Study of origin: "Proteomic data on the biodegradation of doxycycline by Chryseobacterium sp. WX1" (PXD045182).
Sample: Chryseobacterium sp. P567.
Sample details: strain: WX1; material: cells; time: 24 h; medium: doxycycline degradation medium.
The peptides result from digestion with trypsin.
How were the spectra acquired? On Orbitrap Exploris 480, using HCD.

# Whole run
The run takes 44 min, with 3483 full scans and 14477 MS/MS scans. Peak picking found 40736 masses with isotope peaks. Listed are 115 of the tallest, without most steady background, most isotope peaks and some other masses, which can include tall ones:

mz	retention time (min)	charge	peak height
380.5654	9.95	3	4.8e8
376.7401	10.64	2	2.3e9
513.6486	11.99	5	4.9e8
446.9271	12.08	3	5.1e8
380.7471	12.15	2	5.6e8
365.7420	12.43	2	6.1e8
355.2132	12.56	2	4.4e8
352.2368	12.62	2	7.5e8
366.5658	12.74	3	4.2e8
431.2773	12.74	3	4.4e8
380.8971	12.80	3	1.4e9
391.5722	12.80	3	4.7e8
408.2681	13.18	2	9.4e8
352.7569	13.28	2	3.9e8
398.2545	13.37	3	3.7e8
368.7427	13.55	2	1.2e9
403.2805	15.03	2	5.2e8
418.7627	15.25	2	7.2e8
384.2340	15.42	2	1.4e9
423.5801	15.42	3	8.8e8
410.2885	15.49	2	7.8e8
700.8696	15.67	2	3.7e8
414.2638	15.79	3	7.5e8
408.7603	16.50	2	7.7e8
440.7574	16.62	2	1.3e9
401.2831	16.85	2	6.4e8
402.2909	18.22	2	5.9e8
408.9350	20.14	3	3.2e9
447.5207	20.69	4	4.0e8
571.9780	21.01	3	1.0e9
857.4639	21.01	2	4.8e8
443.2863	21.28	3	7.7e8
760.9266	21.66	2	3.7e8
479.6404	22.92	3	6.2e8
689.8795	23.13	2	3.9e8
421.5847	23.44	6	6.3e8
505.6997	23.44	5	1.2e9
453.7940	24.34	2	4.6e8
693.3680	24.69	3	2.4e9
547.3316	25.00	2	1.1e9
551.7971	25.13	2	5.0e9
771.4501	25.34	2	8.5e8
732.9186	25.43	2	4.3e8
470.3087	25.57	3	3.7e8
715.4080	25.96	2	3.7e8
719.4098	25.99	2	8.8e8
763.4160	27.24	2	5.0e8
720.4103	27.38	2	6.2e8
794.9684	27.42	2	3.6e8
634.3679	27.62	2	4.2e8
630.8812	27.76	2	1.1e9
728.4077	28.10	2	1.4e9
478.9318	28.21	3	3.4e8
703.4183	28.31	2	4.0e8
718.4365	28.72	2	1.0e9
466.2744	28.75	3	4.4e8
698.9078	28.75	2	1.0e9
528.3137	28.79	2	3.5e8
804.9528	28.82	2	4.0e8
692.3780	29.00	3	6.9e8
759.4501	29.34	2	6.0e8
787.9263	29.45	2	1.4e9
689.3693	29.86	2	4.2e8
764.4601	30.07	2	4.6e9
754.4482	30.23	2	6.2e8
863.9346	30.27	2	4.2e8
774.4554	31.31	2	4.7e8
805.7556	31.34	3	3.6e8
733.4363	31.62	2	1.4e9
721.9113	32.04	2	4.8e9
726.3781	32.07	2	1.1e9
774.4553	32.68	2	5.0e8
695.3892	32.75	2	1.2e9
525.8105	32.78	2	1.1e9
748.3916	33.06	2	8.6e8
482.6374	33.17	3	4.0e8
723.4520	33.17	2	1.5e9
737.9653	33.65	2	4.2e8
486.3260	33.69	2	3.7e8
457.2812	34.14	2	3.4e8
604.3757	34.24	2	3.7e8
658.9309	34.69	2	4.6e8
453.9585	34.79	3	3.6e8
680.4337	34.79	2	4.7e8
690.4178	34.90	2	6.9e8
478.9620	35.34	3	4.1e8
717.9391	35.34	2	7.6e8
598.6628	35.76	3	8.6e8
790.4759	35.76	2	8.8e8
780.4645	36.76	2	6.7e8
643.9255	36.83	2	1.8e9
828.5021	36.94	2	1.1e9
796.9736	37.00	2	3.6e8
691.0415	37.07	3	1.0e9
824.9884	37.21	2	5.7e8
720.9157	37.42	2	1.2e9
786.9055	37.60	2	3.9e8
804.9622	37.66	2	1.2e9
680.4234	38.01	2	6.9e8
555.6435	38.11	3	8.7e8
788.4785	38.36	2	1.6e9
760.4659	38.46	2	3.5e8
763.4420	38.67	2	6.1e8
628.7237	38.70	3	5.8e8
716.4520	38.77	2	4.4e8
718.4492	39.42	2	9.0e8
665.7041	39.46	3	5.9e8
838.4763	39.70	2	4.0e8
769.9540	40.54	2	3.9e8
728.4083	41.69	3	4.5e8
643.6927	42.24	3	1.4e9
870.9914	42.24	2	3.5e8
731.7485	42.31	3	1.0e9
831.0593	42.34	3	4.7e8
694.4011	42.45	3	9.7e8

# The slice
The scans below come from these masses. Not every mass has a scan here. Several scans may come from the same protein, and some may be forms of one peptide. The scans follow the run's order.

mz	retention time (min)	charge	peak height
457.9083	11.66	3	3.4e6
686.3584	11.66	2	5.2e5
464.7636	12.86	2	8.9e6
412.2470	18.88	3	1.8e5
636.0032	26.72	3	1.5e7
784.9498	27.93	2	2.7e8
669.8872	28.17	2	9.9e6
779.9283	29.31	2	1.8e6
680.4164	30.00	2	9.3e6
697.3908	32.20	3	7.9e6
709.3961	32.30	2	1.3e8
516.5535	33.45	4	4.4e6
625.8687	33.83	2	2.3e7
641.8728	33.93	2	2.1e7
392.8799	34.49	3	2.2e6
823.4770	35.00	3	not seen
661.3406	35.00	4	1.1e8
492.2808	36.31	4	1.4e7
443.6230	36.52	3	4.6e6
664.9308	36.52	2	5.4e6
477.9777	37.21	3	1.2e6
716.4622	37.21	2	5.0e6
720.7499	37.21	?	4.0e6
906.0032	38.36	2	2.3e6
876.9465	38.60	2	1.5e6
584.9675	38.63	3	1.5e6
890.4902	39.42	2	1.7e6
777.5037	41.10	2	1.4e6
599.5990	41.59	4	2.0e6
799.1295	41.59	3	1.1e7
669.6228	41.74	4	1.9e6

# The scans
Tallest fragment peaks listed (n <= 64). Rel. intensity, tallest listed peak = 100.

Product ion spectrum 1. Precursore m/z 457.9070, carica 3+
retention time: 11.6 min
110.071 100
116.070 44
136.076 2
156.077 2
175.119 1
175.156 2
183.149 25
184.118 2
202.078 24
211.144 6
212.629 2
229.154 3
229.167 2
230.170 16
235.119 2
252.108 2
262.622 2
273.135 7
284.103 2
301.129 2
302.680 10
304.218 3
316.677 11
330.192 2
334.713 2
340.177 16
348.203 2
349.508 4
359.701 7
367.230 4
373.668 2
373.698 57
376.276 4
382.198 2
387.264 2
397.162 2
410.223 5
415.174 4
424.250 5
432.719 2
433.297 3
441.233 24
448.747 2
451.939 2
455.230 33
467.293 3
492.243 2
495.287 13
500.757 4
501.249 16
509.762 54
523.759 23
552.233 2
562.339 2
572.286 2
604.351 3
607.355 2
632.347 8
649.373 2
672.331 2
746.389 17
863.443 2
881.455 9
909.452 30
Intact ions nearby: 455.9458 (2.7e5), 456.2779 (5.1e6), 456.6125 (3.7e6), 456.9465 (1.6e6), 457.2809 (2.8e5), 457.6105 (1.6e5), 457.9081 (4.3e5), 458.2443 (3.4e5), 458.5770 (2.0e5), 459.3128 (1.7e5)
Candidate sequences: {"[+229.1629]-HGAHNYHPLP": "secure, 99%"}
Annotated peaks:
- imm. H, 110.07
- y(1), 116.07
- imm. Y, 136.08
- b(1)++, 184.12
- y(2)-H2O, 211.14
- b(2)++, 212.63
- y(2), 229.15
- whole tag, 230.17
- internal-HP, 235.12
- internal-HN, 252.11
- internal-YH-CO, 273.14
- internal-YH, 301.13
- b(4)++, 316.68
- internal-HPL, 348.20
- b(1), 367.23
- b(5)++, 373.70
- internal-HNY, 415.17
- b(2), 424.25
- b(6)++, 455.23
- a(3), 467.29
- b(3), 495.29
- b(7)++, 523.76
- internal-HNYH, 552.23
- b(8)++, 572.29
- a(4), 604.35
- b(4), 632.35
- b(5), 746.39
- a(6), 881.46
- b(6), 909.45

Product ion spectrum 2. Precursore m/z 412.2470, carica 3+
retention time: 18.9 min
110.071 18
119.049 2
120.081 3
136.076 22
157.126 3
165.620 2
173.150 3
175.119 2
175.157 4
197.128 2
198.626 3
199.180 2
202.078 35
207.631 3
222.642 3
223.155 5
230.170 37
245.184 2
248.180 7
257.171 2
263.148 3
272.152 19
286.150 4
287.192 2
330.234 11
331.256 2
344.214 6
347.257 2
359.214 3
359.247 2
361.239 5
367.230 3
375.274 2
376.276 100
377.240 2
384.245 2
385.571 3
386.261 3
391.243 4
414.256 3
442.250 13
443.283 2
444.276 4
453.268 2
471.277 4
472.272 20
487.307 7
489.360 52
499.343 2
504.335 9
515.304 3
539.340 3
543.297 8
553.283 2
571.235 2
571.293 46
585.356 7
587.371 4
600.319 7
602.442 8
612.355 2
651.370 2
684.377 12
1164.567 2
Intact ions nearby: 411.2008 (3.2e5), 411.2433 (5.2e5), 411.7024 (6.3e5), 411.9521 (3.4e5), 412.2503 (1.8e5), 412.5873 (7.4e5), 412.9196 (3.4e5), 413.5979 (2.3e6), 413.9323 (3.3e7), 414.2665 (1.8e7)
Candidate sequences: no peptide assigned

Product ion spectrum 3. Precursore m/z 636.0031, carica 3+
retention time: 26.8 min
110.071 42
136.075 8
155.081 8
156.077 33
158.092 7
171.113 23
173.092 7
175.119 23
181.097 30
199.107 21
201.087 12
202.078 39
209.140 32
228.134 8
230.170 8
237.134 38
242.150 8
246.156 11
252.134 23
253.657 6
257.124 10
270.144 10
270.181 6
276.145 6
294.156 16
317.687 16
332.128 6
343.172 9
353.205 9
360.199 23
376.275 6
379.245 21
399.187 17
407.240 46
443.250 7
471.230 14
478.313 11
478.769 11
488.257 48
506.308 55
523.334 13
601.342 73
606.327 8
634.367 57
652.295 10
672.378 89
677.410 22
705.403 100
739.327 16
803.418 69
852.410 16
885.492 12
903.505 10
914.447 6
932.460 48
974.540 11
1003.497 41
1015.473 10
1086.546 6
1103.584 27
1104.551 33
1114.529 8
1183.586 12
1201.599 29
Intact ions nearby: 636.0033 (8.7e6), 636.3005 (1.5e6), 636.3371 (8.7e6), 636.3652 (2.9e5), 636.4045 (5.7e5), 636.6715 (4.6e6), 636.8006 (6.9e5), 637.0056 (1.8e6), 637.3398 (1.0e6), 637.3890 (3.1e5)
Candidate sequences: {"HVGIVQAPTAEMALQNAR": "secure, 99%"}
Annotated peaks:
- imm. H, 110.07
- internal-TA-H2O, 155.08
- y(1)-NH3, 158.09
- internal-GI, 171.11
- internal-TA, 173.09
- y(1), 175.12
- internal-PT-H2O, 181.10
- internal-PT, 199.11
- internal-AE, 201.09
- a(2), 209.14
- internal-VQ, 228.13
- b(2), 237.13
- internal-LQ, 242.15
- y(2), 246.16
- internal-APT-H2O, 252.13
- b(5)++, 253.66
- internal-APT, 270.14
- internal-VGI, 270.18
- b(3)-H2O, 276.15
- b(3), 294.16
- b(6)++, 317.69
- internal-AEM, 332.13
- y(3)-NH3, 343.17
- b(7)++, 353.21
- y(3), 360.20
- a(4), 379.25
- internal-PTAE, 399.19
- b(4), 407.24
- b(9)-H2O++, 443.25
- y(4)-NH3, 471.23
- a(5), 478.31
- b(10)-H2O++, 478.77
- y(4), 488.26
- b(5), 506.31
- y(5), 601.34
- b(6), 634.37
- y(6), 672.38
- a(7), 677.41
- b(7), 705.40
- y(7), 803.42
- b(9)-H2O, 885.49
- b(9), 903.51
- y(8)-H2O, 914.45
- y(8), 932.46
- b(10), 974.54
- y(9), 1003.50
- b(11), 1103.58
- y(10), 1104.55
- y(11)-H2O, 1183.59
- y(11), 1201.60

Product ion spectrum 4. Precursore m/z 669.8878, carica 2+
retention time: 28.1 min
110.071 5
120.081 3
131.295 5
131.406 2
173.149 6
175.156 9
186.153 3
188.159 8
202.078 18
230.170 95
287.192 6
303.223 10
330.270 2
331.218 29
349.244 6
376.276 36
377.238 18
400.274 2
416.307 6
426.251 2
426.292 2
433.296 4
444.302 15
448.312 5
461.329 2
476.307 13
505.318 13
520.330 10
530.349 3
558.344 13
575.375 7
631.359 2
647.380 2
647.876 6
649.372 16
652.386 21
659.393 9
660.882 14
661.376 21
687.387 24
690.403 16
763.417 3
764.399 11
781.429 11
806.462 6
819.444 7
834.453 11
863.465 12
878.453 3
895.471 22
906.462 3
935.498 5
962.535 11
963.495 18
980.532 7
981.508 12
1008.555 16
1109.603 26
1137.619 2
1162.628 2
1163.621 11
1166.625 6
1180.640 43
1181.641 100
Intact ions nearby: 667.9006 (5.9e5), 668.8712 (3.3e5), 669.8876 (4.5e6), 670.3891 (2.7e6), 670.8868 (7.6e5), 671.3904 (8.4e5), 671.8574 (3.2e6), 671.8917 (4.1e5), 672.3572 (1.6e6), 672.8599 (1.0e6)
Candidate sequences: {"[+229.1629]-TLDM[+15.9949]ISGK[+229.1629]": "uncertain, 55%", "[+229.1629]-LQSEFEK[+229.1629]": "outside chance, 10%"}
More than one peptide fits the precursor and some of the fragments.
Annotated peaks (first sequence):
- whole tag, 230.17
- a(1), 303.22
- b(1), 331.22
- y(1), 376.28
- a(2), 416.31
- b(2)-H2O, 426.29
- y(2), 433.30
- b(2), 444.30
- y(3), 520.33
- p-H2O++, 660.88
- p-NH3++, 661.38
- y(5)-NH3, 763.42
- b(5), 819.44
- y(6)-NH3, 878.45
- y(6), 895.47
- b(6), 906.46
- a(7), 935.50
- b(7), 963.50
- y(7), 1008.56

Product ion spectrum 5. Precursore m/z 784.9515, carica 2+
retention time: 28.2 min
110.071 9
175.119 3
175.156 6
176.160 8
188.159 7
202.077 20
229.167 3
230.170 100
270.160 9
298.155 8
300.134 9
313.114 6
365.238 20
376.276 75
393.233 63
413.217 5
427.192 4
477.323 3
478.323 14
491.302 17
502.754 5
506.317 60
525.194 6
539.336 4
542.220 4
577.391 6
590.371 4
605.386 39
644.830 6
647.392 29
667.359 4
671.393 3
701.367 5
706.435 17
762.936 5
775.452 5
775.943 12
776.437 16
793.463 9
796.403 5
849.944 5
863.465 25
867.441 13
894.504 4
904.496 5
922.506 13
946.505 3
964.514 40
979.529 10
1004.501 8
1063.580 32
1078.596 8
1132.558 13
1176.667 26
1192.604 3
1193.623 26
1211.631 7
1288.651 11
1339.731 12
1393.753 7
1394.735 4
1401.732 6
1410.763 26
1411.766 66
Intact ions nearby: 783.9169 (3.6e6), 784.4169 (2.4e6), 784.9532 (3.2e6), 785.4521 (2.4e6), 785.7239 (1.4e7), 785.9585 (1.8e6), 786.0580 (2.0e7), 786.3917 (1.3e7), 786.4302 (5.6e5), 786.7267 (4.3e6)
Candidate sequences: {"[+229.1629]-YIVTSEGVDK[+229.1629]": "secure, 99%"}
Annotated peaks:
- whole tag, 230.17
- a(1), 365.24
- y(1), 376.28
- b(1), 393.23
- a(2), 478.32
- y(2), 491.30
- b(2), 506.32
- a(3), 577.39
- y(3), 590.37
- b(3), 605.39
- y(4), 647.39
- b(4), 706.44
- b(5)-H2O, 775.45
- p-H2O++, 775.94
- y(5), 776.44
- b(5), 793.46
- y(6), 863.47
- b(6)-H2O, 904.50
- b(6), 922.51
- y(7)-H2O, 946.51
- y(7), 964.51
- b(7), 979.53
- y(8), 1063.58
- b(8), 1078.60
- y(9), 1176.67
- b(9), 1193.62

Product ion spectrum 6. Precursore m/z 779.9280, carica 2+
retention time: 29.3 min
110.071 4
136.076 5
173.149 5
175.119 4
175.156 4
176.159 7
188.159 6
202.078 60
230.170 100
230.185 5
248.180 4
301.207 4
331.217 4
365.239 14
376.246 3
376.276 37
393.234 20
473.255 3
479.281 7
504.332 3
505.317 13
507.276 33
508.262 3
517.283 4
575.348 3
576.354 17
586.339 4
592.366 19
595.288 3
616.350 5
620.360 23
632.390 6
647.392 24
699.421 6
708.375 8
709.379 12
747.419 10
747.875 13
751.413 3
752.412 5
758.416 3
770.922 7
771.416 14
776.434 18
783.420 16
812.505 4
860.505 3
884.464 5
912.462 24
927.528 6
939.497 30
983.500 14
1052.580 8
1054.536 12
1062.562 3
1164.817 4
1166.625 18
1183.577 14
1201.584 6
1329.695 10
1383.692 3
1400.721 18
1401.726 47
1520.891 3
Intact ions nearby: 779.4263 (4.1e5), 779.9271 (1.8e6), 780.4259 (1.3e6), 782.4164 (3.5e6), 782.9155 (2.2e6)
Candidate sequences: {"[+229.1629]-YNIYEAAEK[+229.1629]": "secure, 99%"}
Annotated peaks:
- imm. Y, 136.08
- whole tag, 230.17
- a(1), 365.24
- y(1), 376.28
- b(1), 393.23
- a(2), 479.28
- y(2), 505.32
- b(2), 507.28
- y(3), 576.35
- a(3), 592.37
- b(3), 620.36
- y(4), 647.39
- y(5)-H2O, 758.42
- p-H2O++, 770.92
- p-NH3++, 771.42
- y(5), 776.43
- b(4), 783.42
- a(5), 884.46
- b(5), 912.46
- y(6), 939.50
- b(6), 983.50
- y(7), 1052.58
- b(7), 1054.54
- y(8), 1166.63
- b(8), 1183.58

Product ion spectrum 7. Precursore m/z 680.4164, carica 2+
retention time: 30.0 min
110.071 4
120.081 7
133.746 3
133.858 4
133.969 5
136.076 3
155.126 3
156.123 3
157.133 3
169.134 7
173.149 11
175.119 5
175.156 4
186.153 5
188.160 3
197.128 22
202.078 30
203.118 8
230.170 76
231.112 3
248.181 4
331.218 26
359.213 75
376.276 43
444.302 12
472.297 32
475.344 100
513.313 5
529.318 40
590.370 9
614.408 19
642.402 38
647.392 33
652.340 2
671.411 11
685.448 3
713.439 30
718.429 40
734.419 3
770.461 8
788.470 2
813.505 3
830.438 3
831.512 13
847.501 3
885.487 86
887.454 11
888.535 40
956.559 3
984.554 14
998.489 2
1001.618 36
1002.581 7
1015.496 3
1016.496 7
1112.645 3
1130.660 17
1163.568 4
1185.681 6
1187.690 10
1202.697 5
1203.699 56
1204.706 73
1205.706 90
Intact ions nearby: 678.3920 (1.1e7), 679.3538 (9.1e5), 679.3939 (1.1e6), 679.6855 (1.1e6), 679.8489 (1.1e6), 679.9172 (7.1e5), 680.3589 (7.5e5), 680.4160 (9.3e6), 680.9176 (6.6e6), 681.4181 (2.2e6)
Candidate sequences: {"[+229.1629]-ELGLAGDVK[+229.1629]": "secure, 99%"}
Annotated peaks:
- whole tag, 230.17
- a(1), 331.22
- b(1), 359.21
- y(1), 376.28
- a(2), 444.30
- b(2), 472.30
- y(2), 475.34
- b(3), 529.32
- y(3), 590.37
- a(4), 614.41
- b(4), 642.40
- y(4), 647.39
- p-H2O++, 671.41
- a(5), 685.45
- b(5), 713.44
- y(5), 718.43
- b(6), 770.46
- y(6)-H2O, 813.51
- y(6), 831.51
- b(7), 885.49
- y(7), 888.54
- a(8), 956.56
- b(8), 984.55
- y(8), 1001.62

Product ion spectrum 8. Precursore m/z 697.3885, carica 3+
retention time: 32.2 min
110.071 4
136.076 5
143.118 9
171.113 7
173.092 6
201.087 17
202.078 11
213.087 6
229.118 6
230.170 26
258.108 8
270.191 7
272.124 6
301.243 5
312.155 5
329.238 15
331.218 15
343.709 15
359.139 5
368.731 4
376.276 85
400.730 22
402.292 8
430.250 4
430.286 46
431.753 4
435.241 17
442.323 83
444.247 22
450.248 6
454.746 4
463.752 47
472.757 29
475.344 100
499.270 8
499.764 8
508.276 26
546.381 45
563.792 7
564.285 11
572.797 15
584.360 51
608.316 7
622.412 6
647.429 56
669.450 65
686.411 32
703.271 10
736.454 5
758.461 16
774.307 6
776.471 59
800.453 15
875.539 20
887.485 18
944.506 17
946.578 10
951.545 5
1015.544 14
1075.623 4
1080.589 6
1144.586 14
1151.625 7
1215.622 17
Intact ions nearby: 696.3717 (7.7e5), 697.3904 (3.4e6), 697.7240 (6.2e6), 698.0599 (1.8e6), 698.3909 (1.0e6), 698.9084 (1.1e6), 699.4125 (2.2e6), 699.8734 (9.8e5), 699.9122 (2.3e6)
Candidate sequences: {"[+229.1629]-VLPM[+15.9949]NSGAEAVETAVK[+229.1629]": "secure, 99%"}
Annotated peaks:
- internal-AV-CO, 143.12
- internal-AV, 171.11
- internal-TA, 173.09
- internal-AE, 201.09
- internal-VE, 229.12
- whole tag, 230.17
- internal-GAE, 258.11
- internal-AEA, 272.12
- a(1), 301.24
- b(1), 329.24
- internal-PM[+15.9949]N, 359.14
- y(1), 376.28
- b(2), 442.32
- y(2), 475.34
- y(3), 546.38
- b(4)-CH4SO, 622.41
- y(4), 647.43
- b(4), 686.41
- b(5)-CH4SO, 736.45
- y(5)-H2O, 758.46
- y(5), 776.47
- b(5), 800.45
- y(6), 875.54
- b(6), 887.49
- b(7), 944.51
- y(7), 946.58
- b(8)-CH4SO, 951.55
- b(8), 1015.54
- y(8), 1075.62
- b(9)-CH4SO, 1080.59
- b(9), 1144.59
- b(10)-CH4SO, 1151.63
- b(10), 1215.62

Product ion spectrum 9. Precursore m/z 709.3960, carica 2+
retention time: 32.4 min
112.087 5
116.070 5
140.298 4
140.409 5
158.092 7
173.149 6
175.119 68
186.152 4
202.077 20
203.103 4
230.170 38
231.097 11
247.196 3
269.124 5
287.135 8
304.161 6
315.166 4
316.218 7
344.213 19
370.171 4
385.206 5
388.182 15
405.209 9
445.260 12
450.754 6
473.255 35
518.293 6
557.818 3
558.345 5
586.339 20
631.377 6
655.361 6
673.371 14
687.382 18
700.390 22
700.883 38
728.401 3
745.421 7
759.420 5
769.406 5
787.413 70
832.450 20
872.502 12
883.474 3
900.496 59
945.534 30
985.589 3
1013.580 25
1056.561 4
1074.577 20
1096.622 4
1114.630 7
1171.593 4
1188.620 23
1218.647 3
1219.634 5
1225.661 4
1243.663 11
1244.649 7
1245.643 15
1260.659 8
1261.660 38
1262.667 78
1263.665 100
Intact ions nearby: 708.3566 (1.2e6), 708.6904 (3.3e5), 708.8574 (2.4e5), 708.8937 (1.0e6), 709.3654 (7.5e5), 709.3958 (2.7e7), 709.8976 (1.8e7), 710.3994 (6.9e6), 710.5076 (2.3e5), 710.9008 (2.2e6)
Candidate sequences: {"[+229.1629]-NELSNLITER": "secure, 99%"}
Annotated peaks:
- imm. R-NH3, 112.09
- y(1)-NH3, 158.09
- y(1), 175.12
- internal-TE-CO, 203.10
- whole tag, 230.17
- internal-TE, 231.10
- y(2)-NH3, 287.14
- y(2), 304.16
- internal-LSN, 315.17
- a(1), 316.22
- b(1), 344.21
- y(3)-NH3, 388.18
- y(3), 405.21
- a(2), 445.26
- b(2), 473.26
- y(4), 518.29
- a(3), 558.35
- b(3), 586.34
- y(5), 631.38
- b(4)-H2O, 655.36
- b(4), 673.37
- p-H2O++, 700.39
- p-NH3++, 700.88
- y(6), 745.42
- a(5), 759.42
- b(5)-H2O, 769.41
- b(5), 787.41
- y(7), 832.45
- a(6), 872.50
- b(6)-NH3, 883.47
- b(6), 900.50
- y(8), 945.53
- a(7), 985.59
- b(7), 1013.58
- y(9)-H2O, 1056.56
- y(9), 1074.58
- b(8)-H2O, 1096.62
- b(8), 1114.63
- b(9)-H2O, 1225.66
- b(9), 1243.66

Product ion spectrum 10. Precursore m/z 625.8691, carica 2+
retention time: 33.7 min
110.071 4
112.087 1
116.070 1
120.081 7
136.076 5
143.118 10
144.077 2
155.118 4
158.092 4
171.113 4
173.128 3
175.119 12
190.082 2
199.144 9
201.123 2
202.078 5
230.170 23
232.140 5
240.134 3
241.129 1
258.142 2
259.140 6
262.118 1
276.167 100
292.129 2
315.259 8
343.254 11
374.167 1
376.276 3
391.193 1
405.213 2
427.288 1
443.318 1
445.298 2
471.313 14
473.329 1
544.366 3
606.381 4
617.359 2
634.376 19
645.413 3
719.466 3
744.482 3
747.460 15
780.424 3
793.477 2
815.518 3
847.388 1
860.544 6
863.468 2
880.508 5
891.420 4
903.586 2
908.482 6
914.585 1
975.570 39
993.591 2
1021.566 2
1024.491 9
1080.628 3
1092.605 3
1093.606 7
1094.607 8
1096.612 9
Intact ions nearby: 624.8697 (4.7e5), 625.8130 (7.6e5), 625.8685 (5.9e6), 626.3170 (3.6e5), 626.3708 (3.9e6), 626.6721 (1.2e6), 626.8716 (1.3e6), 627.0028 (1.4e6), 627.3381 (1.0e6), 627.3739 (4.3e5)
Candidate sequences: {"[+229.1629]-IQYLIDTR": "uncertain, 50%", "[+229.1629]-IQYIIDTR": "uncertain, 50%"}
The sequence fits with Ile and with Leu.
Annotated peaks (first sequence):
- imm. R-NH3, 112.09
- imm. Y, 136.08
- y(1)-NH3, 158.09
- y(1), 175.12
- whole tag, 230.17
- y(2)-NH3, 259.14
- y(2), 276.17
- internal-QY, 292.13
- a(1), 315.26
- b(1), 343.25
- y(3)-NH3, 374.17
- y(3), 391.19
- internal-QYL, 405.21
- a(2), 443.32
- b(2), 471.31
- a(3), 606.38
- y(5), 617.36
- b(3), 634.38
- a(4), 719.47
- b(4), 747.46
- y(6), 780.42
- b(5), 860.54
- y(7), 908.48
- b(6), 975.57

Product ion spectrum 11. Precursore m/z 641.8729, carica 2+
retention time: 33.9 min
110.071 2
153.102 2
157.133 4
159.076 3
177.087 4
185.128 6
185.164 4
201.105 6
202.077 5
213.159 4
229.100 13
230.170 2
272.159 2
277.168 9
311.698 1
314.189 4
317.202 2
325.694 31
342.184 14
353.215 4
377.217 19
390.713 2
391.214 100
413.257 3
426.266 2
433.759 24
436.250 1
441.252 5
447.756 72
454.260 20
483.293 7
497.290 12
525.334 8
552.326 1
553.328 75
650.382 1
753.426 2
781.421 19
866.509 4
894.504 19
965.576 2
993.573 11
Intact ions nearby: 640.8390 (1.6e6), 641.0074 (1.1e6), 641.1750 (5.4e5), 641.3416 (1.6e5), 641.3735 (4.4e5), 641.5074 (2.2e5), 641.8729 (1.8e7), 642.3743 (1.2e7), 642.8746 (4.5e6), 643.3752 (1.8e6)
Candidate sequences: {"[+229.1629]-SHVPMLVIAS": "secure, 99%"}
Annotated peaks:
- imm. H, 110.07
- internal-IA-CO, 157.13
- y(2)-H2O, 159.08
- y(2), 177.09
- internal-IA, 185.13
- internal-LV-CO, 185.16
- internal-PM-CO, 201.11
- internal-LV, 213.16
- internal-PM, 229.10
- whole tag, 230.17
- y(3)-H2O, 272.16
- b(1), 317.20
- internal-PML, 342.18
- b(5)++, 391.21
- a(2), 426.27
- b(2)-H2O, 436.25
- internal-VPML, 441.25
- b(6)++, 447.76
- b(2), 454.26
- b(7)++, 497.29
- a(3), 525.33
- b(3), 553.33
- b(4), 650.38
- a(5), 753.43
- b(5), 781.42
- a(6), 866.51
- b(6), 894.50
- a(7), 965.58
- b(7), 993.57

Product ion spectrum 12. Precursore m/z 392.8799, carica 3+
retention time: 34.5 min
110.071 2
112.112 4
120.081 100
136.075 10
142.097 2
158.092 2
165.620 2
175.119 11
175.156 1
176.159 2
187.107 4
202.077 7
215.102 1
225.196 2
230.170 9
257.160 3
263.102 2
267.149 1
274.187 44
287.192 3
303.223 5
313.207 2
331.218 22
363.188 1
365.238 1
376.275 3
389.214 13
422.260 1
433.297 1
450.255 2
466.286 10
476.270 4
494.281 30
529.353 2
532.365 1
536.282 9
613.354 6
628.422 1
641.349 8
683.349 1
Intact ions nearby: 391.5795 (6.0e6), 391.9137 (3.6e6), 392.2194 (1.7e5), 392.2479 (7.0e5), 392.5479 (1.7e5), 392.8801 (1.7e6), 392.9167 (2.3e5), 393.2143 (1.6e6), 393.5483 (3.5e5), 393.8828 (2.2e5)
Candidate sequences: {"[+229.1629]-TYFFDVR": "secure, 99%"}
Annotated peaks:
- imm. F, 120.08
- imm. Y, 136.08
- y(1)-NH3, 158.09
- y(1), 175.12
- internal-DV-CO, 187.11
- internal-DV, 215.10
- whole tag, 230.17
- y(2)-NH3, 257.16
- internal-FD, 263.10
- y(2), 274.19
- a(1), 303.22
- b(1), 331.22
- y(3), 389.21
- a(2), 466.29
- b(2)-H2O, 476.27
- b(2), 494.28
- y(4), 536.28
- a(3), 613.35
- b(3), 641.35
- y(5), 683.35

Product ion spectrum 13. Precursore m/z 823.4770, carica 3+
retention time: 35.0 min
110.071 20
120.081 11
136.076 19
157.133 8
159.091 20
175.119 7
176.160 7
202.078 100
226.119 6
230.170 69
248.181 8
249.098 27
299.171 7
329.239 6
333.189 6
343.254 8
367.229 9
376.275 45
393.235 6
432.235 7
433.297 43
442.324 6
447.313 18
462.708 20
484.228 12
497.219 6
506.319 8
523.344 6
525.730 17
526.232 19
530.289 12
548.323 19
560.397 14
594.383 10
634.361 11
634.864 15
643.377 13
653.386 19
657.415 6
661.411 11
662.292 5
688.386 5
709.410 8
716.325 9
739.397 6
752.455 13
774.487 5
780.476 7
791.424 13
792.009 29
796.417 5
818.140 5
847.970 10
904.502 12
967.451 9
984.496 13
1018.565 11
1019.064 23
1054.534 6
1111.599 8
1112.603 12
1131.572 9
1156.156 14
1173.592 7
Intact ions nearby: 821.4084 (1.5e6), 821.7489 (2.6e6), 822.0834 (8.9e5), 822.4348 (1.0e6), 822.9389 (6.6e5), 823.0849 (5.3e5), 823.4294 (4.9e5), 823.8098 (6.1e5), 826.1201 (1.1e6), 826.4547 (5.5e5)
Candidate sequences: {"[+229.1629]-TVNLLERPDEGQIIIN[+0.9840]GK[+229.1629]": "probable, 90%"}
Annotated peaks:
- whole tag, 230.17
- internal-GQI, 299.17
- y(1), 376.28
- y(2), 433.30
- y(3), 548.32
- b(9)++, 634.36
- b(9)++ 13C, 634.86
- b(4), 657.42
- y(4), 661.41
- y(5), 774.49
- b(12)++, 791.42
- b(13)++, 847.97
- b(14)++, 904.50
- b(16)++, 1018.57
- b(16)++ 13C, 1019.06

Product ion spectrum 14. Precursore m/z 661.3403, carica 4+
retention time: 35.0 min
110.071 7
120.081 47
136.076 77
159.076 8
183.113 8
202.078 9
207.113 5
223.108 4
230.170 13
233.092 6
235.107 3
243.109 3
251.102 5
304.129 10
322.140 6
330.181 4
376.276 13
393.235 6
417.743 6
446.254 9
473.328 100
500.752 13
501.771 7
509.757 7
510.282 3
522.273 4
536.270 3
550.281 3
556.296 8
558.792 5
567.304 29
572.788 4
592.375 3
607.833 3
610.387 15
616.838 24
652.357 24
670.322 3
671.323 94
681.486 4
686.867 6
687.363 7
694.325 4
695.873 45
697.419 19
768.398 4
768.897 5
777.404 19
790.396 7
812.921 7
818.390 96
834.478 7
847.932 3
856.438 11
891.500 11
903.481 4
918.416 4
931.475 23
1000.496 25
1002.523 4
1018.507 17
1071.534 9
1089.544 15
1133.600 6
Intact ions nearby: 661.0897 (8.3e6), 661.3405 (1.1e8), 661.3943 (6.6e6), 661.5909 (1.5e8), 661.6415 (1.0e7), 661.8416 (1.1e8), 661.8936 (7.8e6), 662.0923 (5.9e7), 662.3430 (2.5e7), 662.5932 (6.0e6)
Candidate sequences: {"[+229.1629]-YYDFLSAYSAVNQGHSHPK[+229.1629]": "secure, 99%"}
Annotated peaks:
- imm. H, 110.07
- imm. F, 120.08
- imm. Y, 136.08
- internal-SA, 159.08
- internal-AY-CO, 207.11
- internal-YS-CO, 223.11
- whole tag, 230.17
- internal-YS-H2O, 233.09
- internal-AY, 235.11
- internal-NQ, 243.11
- internal-YS, 251.10
- internal-SAY-H2O, 304.13
- internal-SAY, 322.14
- y(1), 376.28
- b(1), 393.24
- y(5)++, 417.74
- y(6)++, 446.25
- y(2), 473.33
- y(7)-NH3++, 501.77
- y(7)++, 510.28
- b(2), 556.30
- y(8)-NH3++, 558.79
- y(8)++, 567.30
- y(3)-H2O, 592.38
- y(9)-H2O++, 607.83
- y(3), 610.39
- y(9)++, 616.84
- y(10)++, 652.36
- b(3), 671.32
- y(11)-H2O++, 686.87
- y(11)-NH3++, 687.36
- y(11)++, 695.87
- y(4), 697.42
- y(12)-H2O++, 768.40
- y(12)-NH3++, 768.90
- y(12)++, 777.40
- a(4), 790.40
- y(13)++, 812.92
- b(4), 818.39
- y(5), 834.48
- y(14)-NH3++, 847.93
- y(14)++, 856.44
- y(6), 891.50
- a(5), 903.48
- b(5), 931.48
- b(6)-H2O, 1000.50
- y(7)-NH3, 1002.52
- b(6), 1018.51
- b(7)-H2O, 1071.53
- b(7), 1089.54
- y(8), 1133.60

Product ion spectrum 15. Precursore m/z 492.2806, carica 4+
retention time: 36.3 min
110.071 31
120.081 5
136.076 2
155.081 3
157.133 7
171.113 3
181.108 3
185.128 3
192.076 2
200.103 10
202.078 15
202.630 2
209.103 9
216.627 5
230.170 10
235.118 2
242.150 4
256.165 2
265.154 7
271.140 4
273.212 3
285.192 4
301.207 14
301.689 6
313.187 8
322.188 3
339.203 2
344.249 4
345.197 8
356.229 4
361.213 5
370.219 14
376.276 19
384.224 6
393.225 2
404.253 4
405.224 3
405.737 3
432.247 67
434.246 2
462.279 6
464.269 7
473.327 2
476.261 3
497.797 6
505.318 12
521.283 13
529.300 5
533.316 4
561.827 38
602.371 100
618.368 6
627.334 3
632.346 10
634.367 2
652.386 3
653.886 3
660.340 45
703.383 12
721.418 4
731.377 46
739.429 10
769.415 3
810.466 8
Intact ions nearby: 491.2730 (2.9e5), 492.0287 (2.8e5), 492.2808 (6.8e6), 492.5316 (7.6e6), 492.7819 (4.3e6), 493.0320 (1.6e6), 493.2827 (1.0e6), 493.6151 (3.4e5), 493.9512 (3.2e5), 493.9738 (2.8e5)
Candidate sequences: {"[+229.1629]-AMPMAIGAALAHPEK[+229.1629]": "secure, 99%"}
Annotated peaks:
- imm. H, 110.07
- internal-AI-CO, 157.13
- internal-IG, 171.11
- internal-AH-CO, 181.11
- internal-AI, 185.13
- internal-GAA, 200.10
- internal-AH, 209.10
- whole tag, 230.17
- internal-HP, 235.12
- internal-AIG, 242.15
- internal-AAL, 256.17
- a(1), 273.21
- b(1), 301.21
- y(3)++, 301.69
- internal-AIGA, 313.19
- internal-LAH, 322.19
- y(4)-H2O++, 361.21
- y(4)++, 370.22
- y(1), 376.28
- internal-ALAH, 393.23
- a(2), 404.25
- y(5)++, 405.74
- b(2), 432.25
- y(6)++, 462.28
- y(7)++, 497.80
- y(2), 505.32
- b(3), 529.30
- y(8)++, 533.32
- y(9)++, 561.83
- y(3), 602.37
- y(10)++, 618.37
- a(4), 632.35
- y(11)++, 653.89
- b(4), 660.34
- a(5), 703.38
- y(4)-H2O, 721.42
- b(5), 731.38
- y(4), 739.43
- y(5), 810.47

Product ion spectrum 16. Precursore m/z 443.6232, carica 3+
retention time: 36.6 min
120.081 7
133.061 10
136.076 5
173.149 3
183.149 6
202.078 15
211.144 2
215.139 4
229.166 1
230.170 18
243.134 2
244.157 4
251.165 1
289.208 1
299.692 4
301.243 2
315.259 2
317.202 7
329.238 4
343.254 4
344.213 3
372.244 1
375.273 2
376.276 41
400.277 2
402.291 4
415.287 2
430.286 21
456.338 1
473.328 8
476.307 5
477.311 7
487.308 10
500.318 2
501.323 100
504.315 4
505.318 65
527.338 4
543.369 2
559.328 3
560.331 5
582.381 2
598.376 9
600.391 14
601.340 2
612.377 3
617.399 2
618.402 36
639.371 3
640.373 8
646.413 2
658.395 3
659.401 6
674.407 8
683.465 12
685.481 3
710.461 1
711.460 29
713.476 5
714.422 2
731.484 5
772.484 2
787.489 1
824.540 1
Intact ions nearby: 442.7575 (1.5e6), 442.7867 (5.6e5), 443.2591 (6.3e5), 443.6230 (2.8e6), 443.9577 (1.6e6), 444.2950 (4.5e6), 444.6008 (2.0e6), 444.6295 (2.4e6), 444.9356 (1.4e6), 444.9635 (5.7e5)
Candidate sequences: {"[+229.1629]-SLAPLLEK[+229.1629]": "secure, 98%"}
Annotated peaks:
- internal-PL-CO, 183.15
- internal-PL, 211.14
- internal-LE-CO, 215.14
- whole tag, 230.17
- internal-LE, 243.13
- y(2)-H2O++, 244.16
- a(1), 289.21
- b(1), 317.20
- y(1), 376.28
- a(2), 402.29
- b(2), 430.29
- a(3), 473.33
- y(2)-H2O, 487.31
- b(3), 501.32
- y(2), 505.32
- b(4), 598.38
- y(3)-H2O, 600.39
- y(3), 618.40
- a(5), 683.47
- b(5), 711.46
- y(4)-H2O, 713.48
- y(4), 731.48
- b(6), 824.54

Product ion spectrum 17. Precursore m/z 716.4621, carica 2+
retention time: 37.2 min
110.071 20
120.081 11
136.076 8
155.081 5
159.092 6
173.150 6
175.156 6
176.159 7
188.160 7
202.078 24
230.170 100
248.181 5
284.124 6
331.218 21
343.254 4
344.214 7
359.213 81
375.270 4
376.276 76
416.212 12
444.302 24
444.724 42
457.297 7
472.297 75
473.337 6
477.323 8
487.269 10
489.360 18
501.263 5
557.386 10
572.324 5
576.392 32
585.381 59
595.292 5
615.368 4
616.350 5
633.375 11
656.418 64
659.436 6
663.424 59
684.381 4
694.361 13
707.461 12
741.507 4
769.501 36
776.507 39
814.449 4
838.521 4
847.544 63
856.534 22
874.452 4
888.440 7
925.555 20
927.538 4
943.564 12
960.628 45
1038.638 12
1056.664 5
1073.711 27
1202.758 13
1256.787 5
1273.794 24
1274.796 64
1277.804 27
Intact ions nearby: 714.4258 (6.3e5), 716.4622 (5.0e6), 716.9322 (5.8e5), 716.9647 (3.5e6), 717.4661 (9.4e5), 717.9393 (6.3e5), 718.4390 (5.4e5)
Candidate sequences: {"[+229.1629]-EIIALSSIK[+229.1629]": "secure, 99%"}
Annotated peaks:
- whole tag, 230.17
- a(1), 331.22
- b(1), 359.21
- y(1), 376.28
- a(2), 444.30
- b(2), 472.30
- y(2), 489.36
- a(3), 557.39
- y(3), 576.39
- b(3), 585.38
- b(4), 656.42
- y(4), 663.42
- p-H2O++, 707.46
- a(5), 741.51
- b(5), 769.50
- y(5), 776.51
- b(6)-H2O, 838.52
- y(6), 847.54
- b(6), 856.53
- b(7)-H2O, 925.56
- b(7), 943.56
- y(7), 960.63
- b(8)-H2O, 1038.64
- y(8), 1073.71

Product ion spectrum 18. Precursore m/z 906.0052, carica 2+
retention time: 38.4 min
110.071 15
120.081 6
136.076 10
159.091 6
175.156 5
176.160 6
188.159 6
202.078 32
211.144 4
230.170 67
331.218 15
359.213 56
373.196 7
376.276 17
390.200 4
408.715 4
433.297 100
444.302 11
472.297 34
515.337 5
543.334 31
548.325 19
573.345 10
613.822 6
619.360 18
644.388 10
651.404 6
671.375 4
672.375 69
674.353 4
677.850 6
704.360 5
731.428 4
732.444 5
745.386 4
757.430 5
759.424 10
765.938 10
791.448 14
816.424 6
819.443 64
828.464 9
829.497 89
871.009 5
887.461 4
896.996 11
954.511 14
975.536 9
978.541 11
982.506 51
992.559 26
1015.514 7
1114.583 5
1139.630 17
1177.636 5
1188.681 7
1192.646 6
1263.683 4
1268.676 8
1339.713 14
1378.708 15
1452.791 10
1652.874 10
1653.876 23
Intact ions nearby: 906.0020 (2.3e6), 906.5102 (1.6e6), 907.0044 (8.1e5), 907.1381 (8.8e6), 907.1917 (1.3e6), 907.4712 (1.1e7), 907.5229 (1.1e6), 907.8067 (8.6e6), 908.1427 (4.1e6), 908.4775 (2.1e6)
Candidate sequences: {"[+229.1629]-EIAEFYPLAN[+0.9840]GK[+229.1629]": "secure, 99%"}
Annotated peaks:
- imm. F, 120.08
- imm. Y, 136.08
- internal-PL, 211.14
- whole tag, 230.17
- a(1), 331.22
- b(1), 359.21
- y(1), 376.28
- y(2), 433.30
- a(2), 444.30
- b(2), 472.30
- a(3), 515.34
- b(3), 543.33
- y(3), 548.33
- y(4), 619.36
- b(4), 672.38
- y(5), 732.44
- a(5), 791.45
- b(5), 819.44
- y(6), 829.50
- p-H2O++, 897.00
- a(6), 954.51
- y(7)-NH3, 975.54
- b(6), 982.51
- y(7), 992.56
- y(8), 1139.63
- b(8), 1192.65
- b(9), 1263.68
- y(9), 1268.68
- y(10), 1339.71
- b(10), 1378.71
- y(11), 1452.79

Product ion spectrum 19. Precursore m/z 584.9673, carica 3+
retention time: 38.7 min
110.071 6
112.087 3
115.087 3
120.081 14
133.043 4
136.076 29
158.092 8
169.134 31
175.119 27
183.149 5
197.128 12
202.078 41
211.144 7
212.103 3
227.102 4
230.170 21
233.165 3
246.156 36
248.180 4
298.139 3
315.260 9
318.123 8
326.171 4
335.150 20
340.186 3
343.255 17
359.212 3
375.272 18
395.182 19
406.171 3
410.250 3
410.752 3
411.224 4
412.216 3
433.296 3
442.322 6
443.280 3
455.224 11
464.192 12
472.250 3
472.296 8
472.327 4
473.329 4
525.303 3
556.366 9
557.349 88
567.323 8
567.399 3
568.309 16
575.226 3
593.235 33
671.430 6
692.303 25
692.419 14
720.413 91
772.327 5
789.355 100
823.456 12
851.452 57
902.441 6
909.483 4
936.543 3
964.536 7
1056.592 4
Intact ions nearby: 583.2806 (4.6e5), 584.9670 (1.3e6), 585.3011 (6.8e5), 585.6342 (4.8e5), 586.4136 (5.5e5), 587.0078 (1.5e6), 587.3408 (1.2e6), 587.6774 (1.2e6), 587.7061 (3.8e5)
Candidate sequences: {"[+229.1629]-IVDYMLPVEEC[+57.0215]R": "secure, 99%"}
Annotated peaks:
- imm. R-NH3, 112.09
- imm. C(cam), 133.04
- imm. Y, 136.08
- y(1)-NH3, 158.09
- internal-PV-CO, 169.13
- y(1), 175.12
- internal-LP-CO, 183.15
- internal-PV, 197.13
- internal-LP, 211.14
- whole tag, 230.17
- a(1), 315.26
- y(2)-NH3, 318.12
- internal-PVE, 326.17
- y(2), 335.15
- b(1), 343.26
- y(6)++, 395.18
- b(2), 442.32
- y(3), 464.19
- b(3), 557.35
- y(4)-H2O, 575.23
- y(4), 593.24
- y(5), 692.30
- a(4), 692.42
- b(4), 720.41
- y(6)-NH3, 772.33
- y(6), 789.36
- a(5), 823.46
- b(5), 851.45
- y(7), 902.44
- a(6), 936.54
- b(6), 964.54

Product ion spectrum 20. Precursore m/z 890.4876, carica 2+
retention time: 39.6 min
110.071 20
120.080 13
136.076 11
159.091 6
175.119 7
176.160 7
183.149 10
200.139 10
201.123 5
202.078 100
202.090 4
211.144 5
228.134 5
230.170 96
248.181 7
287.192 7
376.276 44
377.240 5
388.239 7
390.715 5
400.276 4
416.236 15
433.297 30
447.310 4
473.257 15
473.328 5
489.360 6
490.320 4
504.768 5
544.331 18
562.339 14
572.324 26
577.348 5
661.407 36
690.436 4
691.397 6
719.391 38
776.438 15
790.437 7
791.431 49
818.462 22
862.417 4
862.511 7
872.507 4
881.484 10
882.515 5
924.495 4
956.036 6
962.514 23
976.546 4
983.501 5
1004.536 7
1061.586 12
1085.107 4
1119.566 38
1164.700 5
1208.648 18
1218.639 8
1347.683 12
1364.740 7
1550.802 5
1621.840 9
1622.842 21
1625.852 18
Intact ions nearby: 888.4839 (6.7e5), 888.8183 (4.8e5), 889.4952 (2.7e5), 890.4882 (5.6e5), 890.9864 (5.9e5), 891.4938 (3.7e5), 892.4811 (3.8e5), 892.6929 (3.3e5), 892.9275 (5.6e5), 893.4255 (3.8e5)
Candidate sequences: {"[+229.1629]-GEGVFVWDVEGK[+229.1629]": "secure, 99%"}
Annotated peaks:
- imm. F, 120.08
- imm. W, 159.09
- whole tag, 230.17
- b(1), 287.19
- y(1), 376.28
- a(2), 388.24
- b(2), 416.24
- y(2), 433.30
- b(3), 473.26
- y(3)-H2O, 544.33
- y(3), 562.34
- b(4), 572.32
- y(4), 661.41
- a(5), 691.40
- b(5), 719.39
- y(5), 776.44
- b(6), 818.46
- p-H2O++, 881.48
- y(6), 962.51
- a(7), 976.55
- b(7), 1004.54
- y(7), 1061.59
- b(8), 1119.57
- y(8), 1208.65
- b(9), 1218.64
- b(10), 1347.68
- y(10), 1364.74

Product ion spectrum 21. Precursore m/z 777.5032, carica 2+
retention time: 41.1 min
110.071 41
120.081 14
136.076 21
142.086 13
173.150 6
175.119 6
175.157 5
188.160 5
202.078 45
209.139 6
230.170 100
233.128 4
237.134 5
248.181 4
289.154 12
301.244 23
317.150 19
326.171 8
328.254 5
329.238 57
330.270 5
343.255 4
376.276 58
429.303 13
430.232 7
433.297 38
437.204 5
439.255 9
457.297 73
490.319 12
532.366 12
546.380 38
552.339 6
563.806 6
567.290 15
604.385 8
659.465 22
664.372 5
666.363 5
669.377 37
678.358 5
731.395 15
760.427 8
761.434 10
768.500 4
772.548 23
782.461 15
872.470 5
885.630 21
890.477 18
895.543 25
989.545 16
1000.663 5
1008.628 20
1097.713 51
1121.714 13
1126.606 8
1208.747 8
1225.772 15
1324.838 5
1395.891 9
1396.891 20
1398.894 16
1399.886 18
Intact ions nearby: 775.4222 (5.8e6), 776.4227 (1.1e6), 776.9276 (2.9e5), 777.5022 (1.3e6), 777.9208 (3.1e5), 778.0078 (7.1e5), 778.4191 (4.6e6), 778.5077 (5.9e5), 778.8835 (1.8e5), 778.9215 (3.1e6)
Candidate sequences: {"[+229.1629]-VQPDILILGK[+229.1629]": "secure, 99%"}
Annotated peaks:
- whole tag, 230.17
- a(1), 301.24
- internal-PDI, 326.17
- b(1), 329.24
- y(1), 376.28
- a(2), 429.30
- y(2), 433.30
- internal-PDIL, 439.26
- b(2), 457.30
- y(3), 546.38
- internal-PDILI, 552.34
- y(9)-H2O++, 604.39
- y(4), 659.47
- b(4), 669.38
- p-H2O++, 768.50
- y(5), 772.55
- b(5), 782.46
- y(6), 885.63
- b(6), 895.54
- y(7), 1000.66
- b(7), 1008.63
- y(8), 1097.71
- b(8), 1121.71
- y(9)-NH3, 1208.75
- y(9), 1225.77

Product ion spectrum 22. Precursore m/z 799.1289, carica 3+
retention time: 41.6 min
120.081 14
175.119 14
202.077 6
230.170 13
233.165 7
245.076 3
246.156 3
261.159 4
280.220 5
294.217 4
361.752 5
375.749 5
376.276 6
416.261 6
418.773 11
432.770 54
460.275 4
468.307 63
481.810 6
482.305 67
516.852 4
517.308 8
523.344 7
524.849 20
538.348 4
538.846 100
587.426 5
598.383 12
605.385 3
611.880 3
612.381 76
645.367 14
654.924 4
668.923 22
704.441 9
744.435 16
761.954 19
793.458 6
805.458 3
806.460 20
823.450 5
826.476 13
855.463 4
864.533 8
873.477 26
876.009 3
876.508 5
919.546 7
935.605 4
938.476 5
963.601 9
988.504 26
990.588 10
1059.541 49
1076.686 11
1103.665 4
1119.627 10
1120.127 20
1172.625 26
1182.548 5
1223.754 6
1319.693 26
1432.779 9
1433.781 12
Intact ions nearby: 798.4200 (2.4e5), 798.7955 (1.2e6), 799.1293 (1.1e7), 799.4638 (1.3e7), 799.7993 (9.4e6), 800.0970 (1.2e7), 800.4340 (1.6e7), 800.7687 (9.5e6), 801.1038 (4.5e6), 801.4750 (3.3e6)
Candidate sequences: {"[+229.1629]-K[+229.1629]YNVLFIADEVQTGIAR": "secure, 99%"}
Annotated peaks:
- imm. F, 120.08
- y(1), 175.12
- whole tag, 230.17
- internal-LF-CO, 233.17
- internal-DE, 245.08
- y(2), 246.16
- internal-LF, 261.16
- b(1)++, 294.22
- b(2)++, 375.75
- y(4), 416.26
- b(3)++, 432.77
- b(4)++, 482.31
- y(5), 517.31
- b(5)++, 538.85
- b(1), 587.43
- b(6)++, 612.38
- y(6), 645.37
- b(7)++, 668.92
- b(8)++, 704.44
- y(7), 744.44
- b(9)++, 761.95
- p-NH3+++, 793.46
- y(15)++, 823.45
- b(10)++, 826.48
- y(8)-H2O, 855.46
- b(3), 864.53
- y(8), 873.48
- b(11)++, 876.01
- b(11)++ 13C, 876.51
- a(4), 935.61
- b(4), 963.60
- y(9), 988.50
- y(10), 1059.54
- b(5), 1076.69
- y(11), 1172.63
- b(6), 1223.75
- y(12), 1319.69
- y(13), 1432.78
- y(13) 13C, 1433.78

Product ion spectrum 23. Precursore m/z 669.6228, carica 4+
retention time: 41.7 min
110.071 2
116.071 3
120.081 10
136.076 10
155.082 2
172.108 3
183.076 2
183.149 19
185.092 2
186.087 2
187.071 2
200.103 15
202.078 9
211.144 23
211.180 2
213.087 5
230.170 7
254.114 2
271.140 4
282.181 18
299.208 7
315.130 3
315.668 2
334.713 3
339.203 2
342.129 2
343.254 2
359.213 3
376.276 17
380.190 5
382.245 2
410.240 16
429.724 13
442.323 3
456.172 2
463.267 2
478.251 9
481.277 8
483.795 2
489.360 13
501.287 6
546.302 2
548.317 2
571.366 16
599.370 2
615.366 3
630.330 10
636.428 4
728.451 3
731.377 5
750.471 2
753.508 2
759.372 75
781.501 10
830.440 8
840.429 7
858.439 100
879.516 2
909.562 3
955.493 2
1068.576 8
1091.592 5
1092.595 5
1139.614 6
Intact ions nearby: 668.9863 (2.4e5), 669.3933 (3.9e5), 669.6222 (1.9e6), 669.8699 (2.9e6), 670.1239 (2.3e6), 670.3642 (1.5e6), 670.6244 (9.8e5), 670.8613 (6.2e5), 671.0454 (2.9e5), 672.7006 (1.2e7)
Candidate sequences: {"[+229.1629]-LVEPIQGEAGVYVPDENFLK[+229.1629]": "secure, 99%"}
Annotated peaks:
- imm. F, 120.08
- imm. Y, 136.08
- whole tag, 230.17
- b(1), 343.25
- y(1), 376.28
- b(2), 442.32
- y(2), 489.36
- y(7)++, 546.30
- b(3), 571.37
- y(3), 636.43
- y(4), 750.47
- a(5), 753.51
- b(5), 781.50
- y(5), 879.52
- b(6), 909.56
- y(7), 1091.59
- y(7) 13C, 1092.60

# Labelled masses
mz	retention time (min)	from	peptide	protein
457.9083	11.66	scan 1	[+229.1629]-HGAHNYHPLP	rocD
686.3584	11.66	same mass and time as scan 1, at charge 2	[+229.1629]-HGAHNYHPLP	rocD
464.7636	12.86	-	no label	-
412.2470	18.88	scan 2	no label	-
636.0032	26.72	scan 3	HVGIVQAPTAEMALQNAR	1,2-phenylacetyl-CoA epoxidase subunit B (A0A411DSN4)
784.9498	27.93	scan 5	[+229.1629]-YIVTSEGVDK[+229.1629]	1,2-phenylacetyl-CoA epoxidase subunit B (A0A411DSN4)
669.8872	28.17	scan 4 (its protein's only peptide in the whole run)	[+229.1629]-TLDM[+15.9949]ISGK[+229.1629] (uncertain)	Helix-turn-helix transcriptional regulator (A0A1N7KAJ7), if the peptide is right (rests on one peptide)
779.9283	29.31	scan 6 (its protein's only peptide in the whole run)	[+229.1629]-YNIYEAAEK[+229.1629]	Histidine kinase (A0AAD1DU37) (rests on one peptide)
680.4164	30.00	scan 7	[+229.1629]-ELGLAGDVK[+229.1629]	a variant or close relative of Ubiquinone-dependent pyruvate dehydrogenase (A0A411DP70)
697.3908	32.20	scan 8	[+229.1629]-VLPM[+15.9949]NSGAEAVETAVK[+229.1629]	rocD
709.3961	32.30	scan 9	[+229.1629]-NELSNLITER	PA2169 family four-helix-bundle protein (A0A411DMF9)
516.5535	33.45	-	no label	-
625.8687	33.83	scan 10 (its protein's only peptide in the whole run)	[+229.1629]-IQYLIDTR (I or L uncertain)	Lumazine-binding (A0A411DJ76) (rests on one peptide)
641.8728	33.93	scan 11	[+229.1629]-SHVPMLVIAS	Ubiquinone-dependent pyruvate dehydrogenase (A0A411DP70)
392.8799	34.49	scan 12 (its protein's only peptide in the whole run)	[+229.1629]-TYFFDVR	DNA-binding protein (A0A0N0ZV13) (rests on one peptide)
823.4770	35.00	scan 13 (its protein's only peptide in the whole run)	[+229.1629]-TVNLLERPDEGQIIIN[+0.9840]GK[+229.1629]	Cell division ATP-binding protein FtsE (A0A411DKK5) (rests on one peptide)
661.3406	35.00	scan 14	[+229.1629]-YYDFLSAYSAVNQGHSHPK[+229.1629]	rocD
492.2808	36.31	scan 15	[+229.1629]-AMPMAIGAALAHPEK[+229.1629]	Ubiquinone-dependent pyruvate dehydrogenase (A0A411DP70)
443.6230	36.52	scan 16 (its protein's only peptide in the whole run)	[+229.1629]-SLAPLLEK[+229.1629]	Uncharacterized protein (A0A411DIY5) (rests on one peptide)
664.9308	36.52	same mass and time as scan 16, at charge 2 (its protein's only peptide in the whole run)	[+229.1629]-SLAPLLEK[+229.1629]	Uncharacterized protein (A0A411DIY5) (rests on one peptide)
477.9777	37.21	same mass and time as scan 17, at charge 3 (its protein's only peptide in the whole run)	[+229.1629]-EIIALSSIK[+229.1629]	Response regulator transcription factor (A0A411DQJ5) (rests on one peptide)
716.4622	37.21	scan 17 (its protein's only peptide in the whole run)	[+229.1629]-EIIALSSIK[+229.1629]	Response regulator transcription factor (A0A411DQJ5) (rests on one peptide)
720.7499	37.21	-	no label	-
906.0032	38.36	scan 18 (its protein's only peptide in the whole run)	[+229.1629]-EIAEFYPLAN[+0.9840]GK[+229.1629]	ABC transporter ATP-binding protein (A0A411DKQ8) (rests on one peptide)
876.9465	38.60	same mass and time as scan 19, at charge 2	[+229.1629]-IVDYMLPVEEC[+57.0215]R	Uncharacterized protein (A0A411DK28)
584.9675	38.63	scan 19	[+229.1629]-IVDYMLPVEEC[+57.0215]R	Uncharacterized protein (A0A411DK28)
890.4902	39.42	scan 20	[+229.1629]-GEGVFVWDVEGK[+229.1629]	rocD
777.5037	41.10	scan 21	[+229.1629]-VQPDILILGK[+229.1629]	rocD
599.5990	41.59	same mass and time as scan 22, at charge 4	[+229.1629]-K[+229.1629]YNVLFIADEVQTGIAR	a variant or close relative of rocD
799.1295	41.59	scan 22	[+229.1629]-K[+229.1629]YNVLFIADEVQTGIAR	a variant or close relative of rocD
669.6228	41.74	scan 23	[+229.1629]-LVEPIQGEAGVYVPDENFLK[+229.1629]	rocD

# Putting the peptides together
- Scans 1, 8, 14, 20, 21, 22 and 23: 7 peptides of ornithine aminotransferase (rocD, A0AAD0YWK2, Chryseobacterium indologenes) or of its close relatives.
- Scans 3 and 5: 2 peptides of 1,2-phenylacetyl-CoA epoxidase subunit B (EU348_20030, A0A411DSN4, Chryseobacterium indologenes). These scans cover residues 21-38 and 57-66 of its 93 residues.
- Scans 7, 11 and 15: 3 peptides of Ubiquinone-dependent pyruvate dehydrogenase (EU348_13655, A0A411DP70, Chryseobacterium indologenes) or of its close relatives.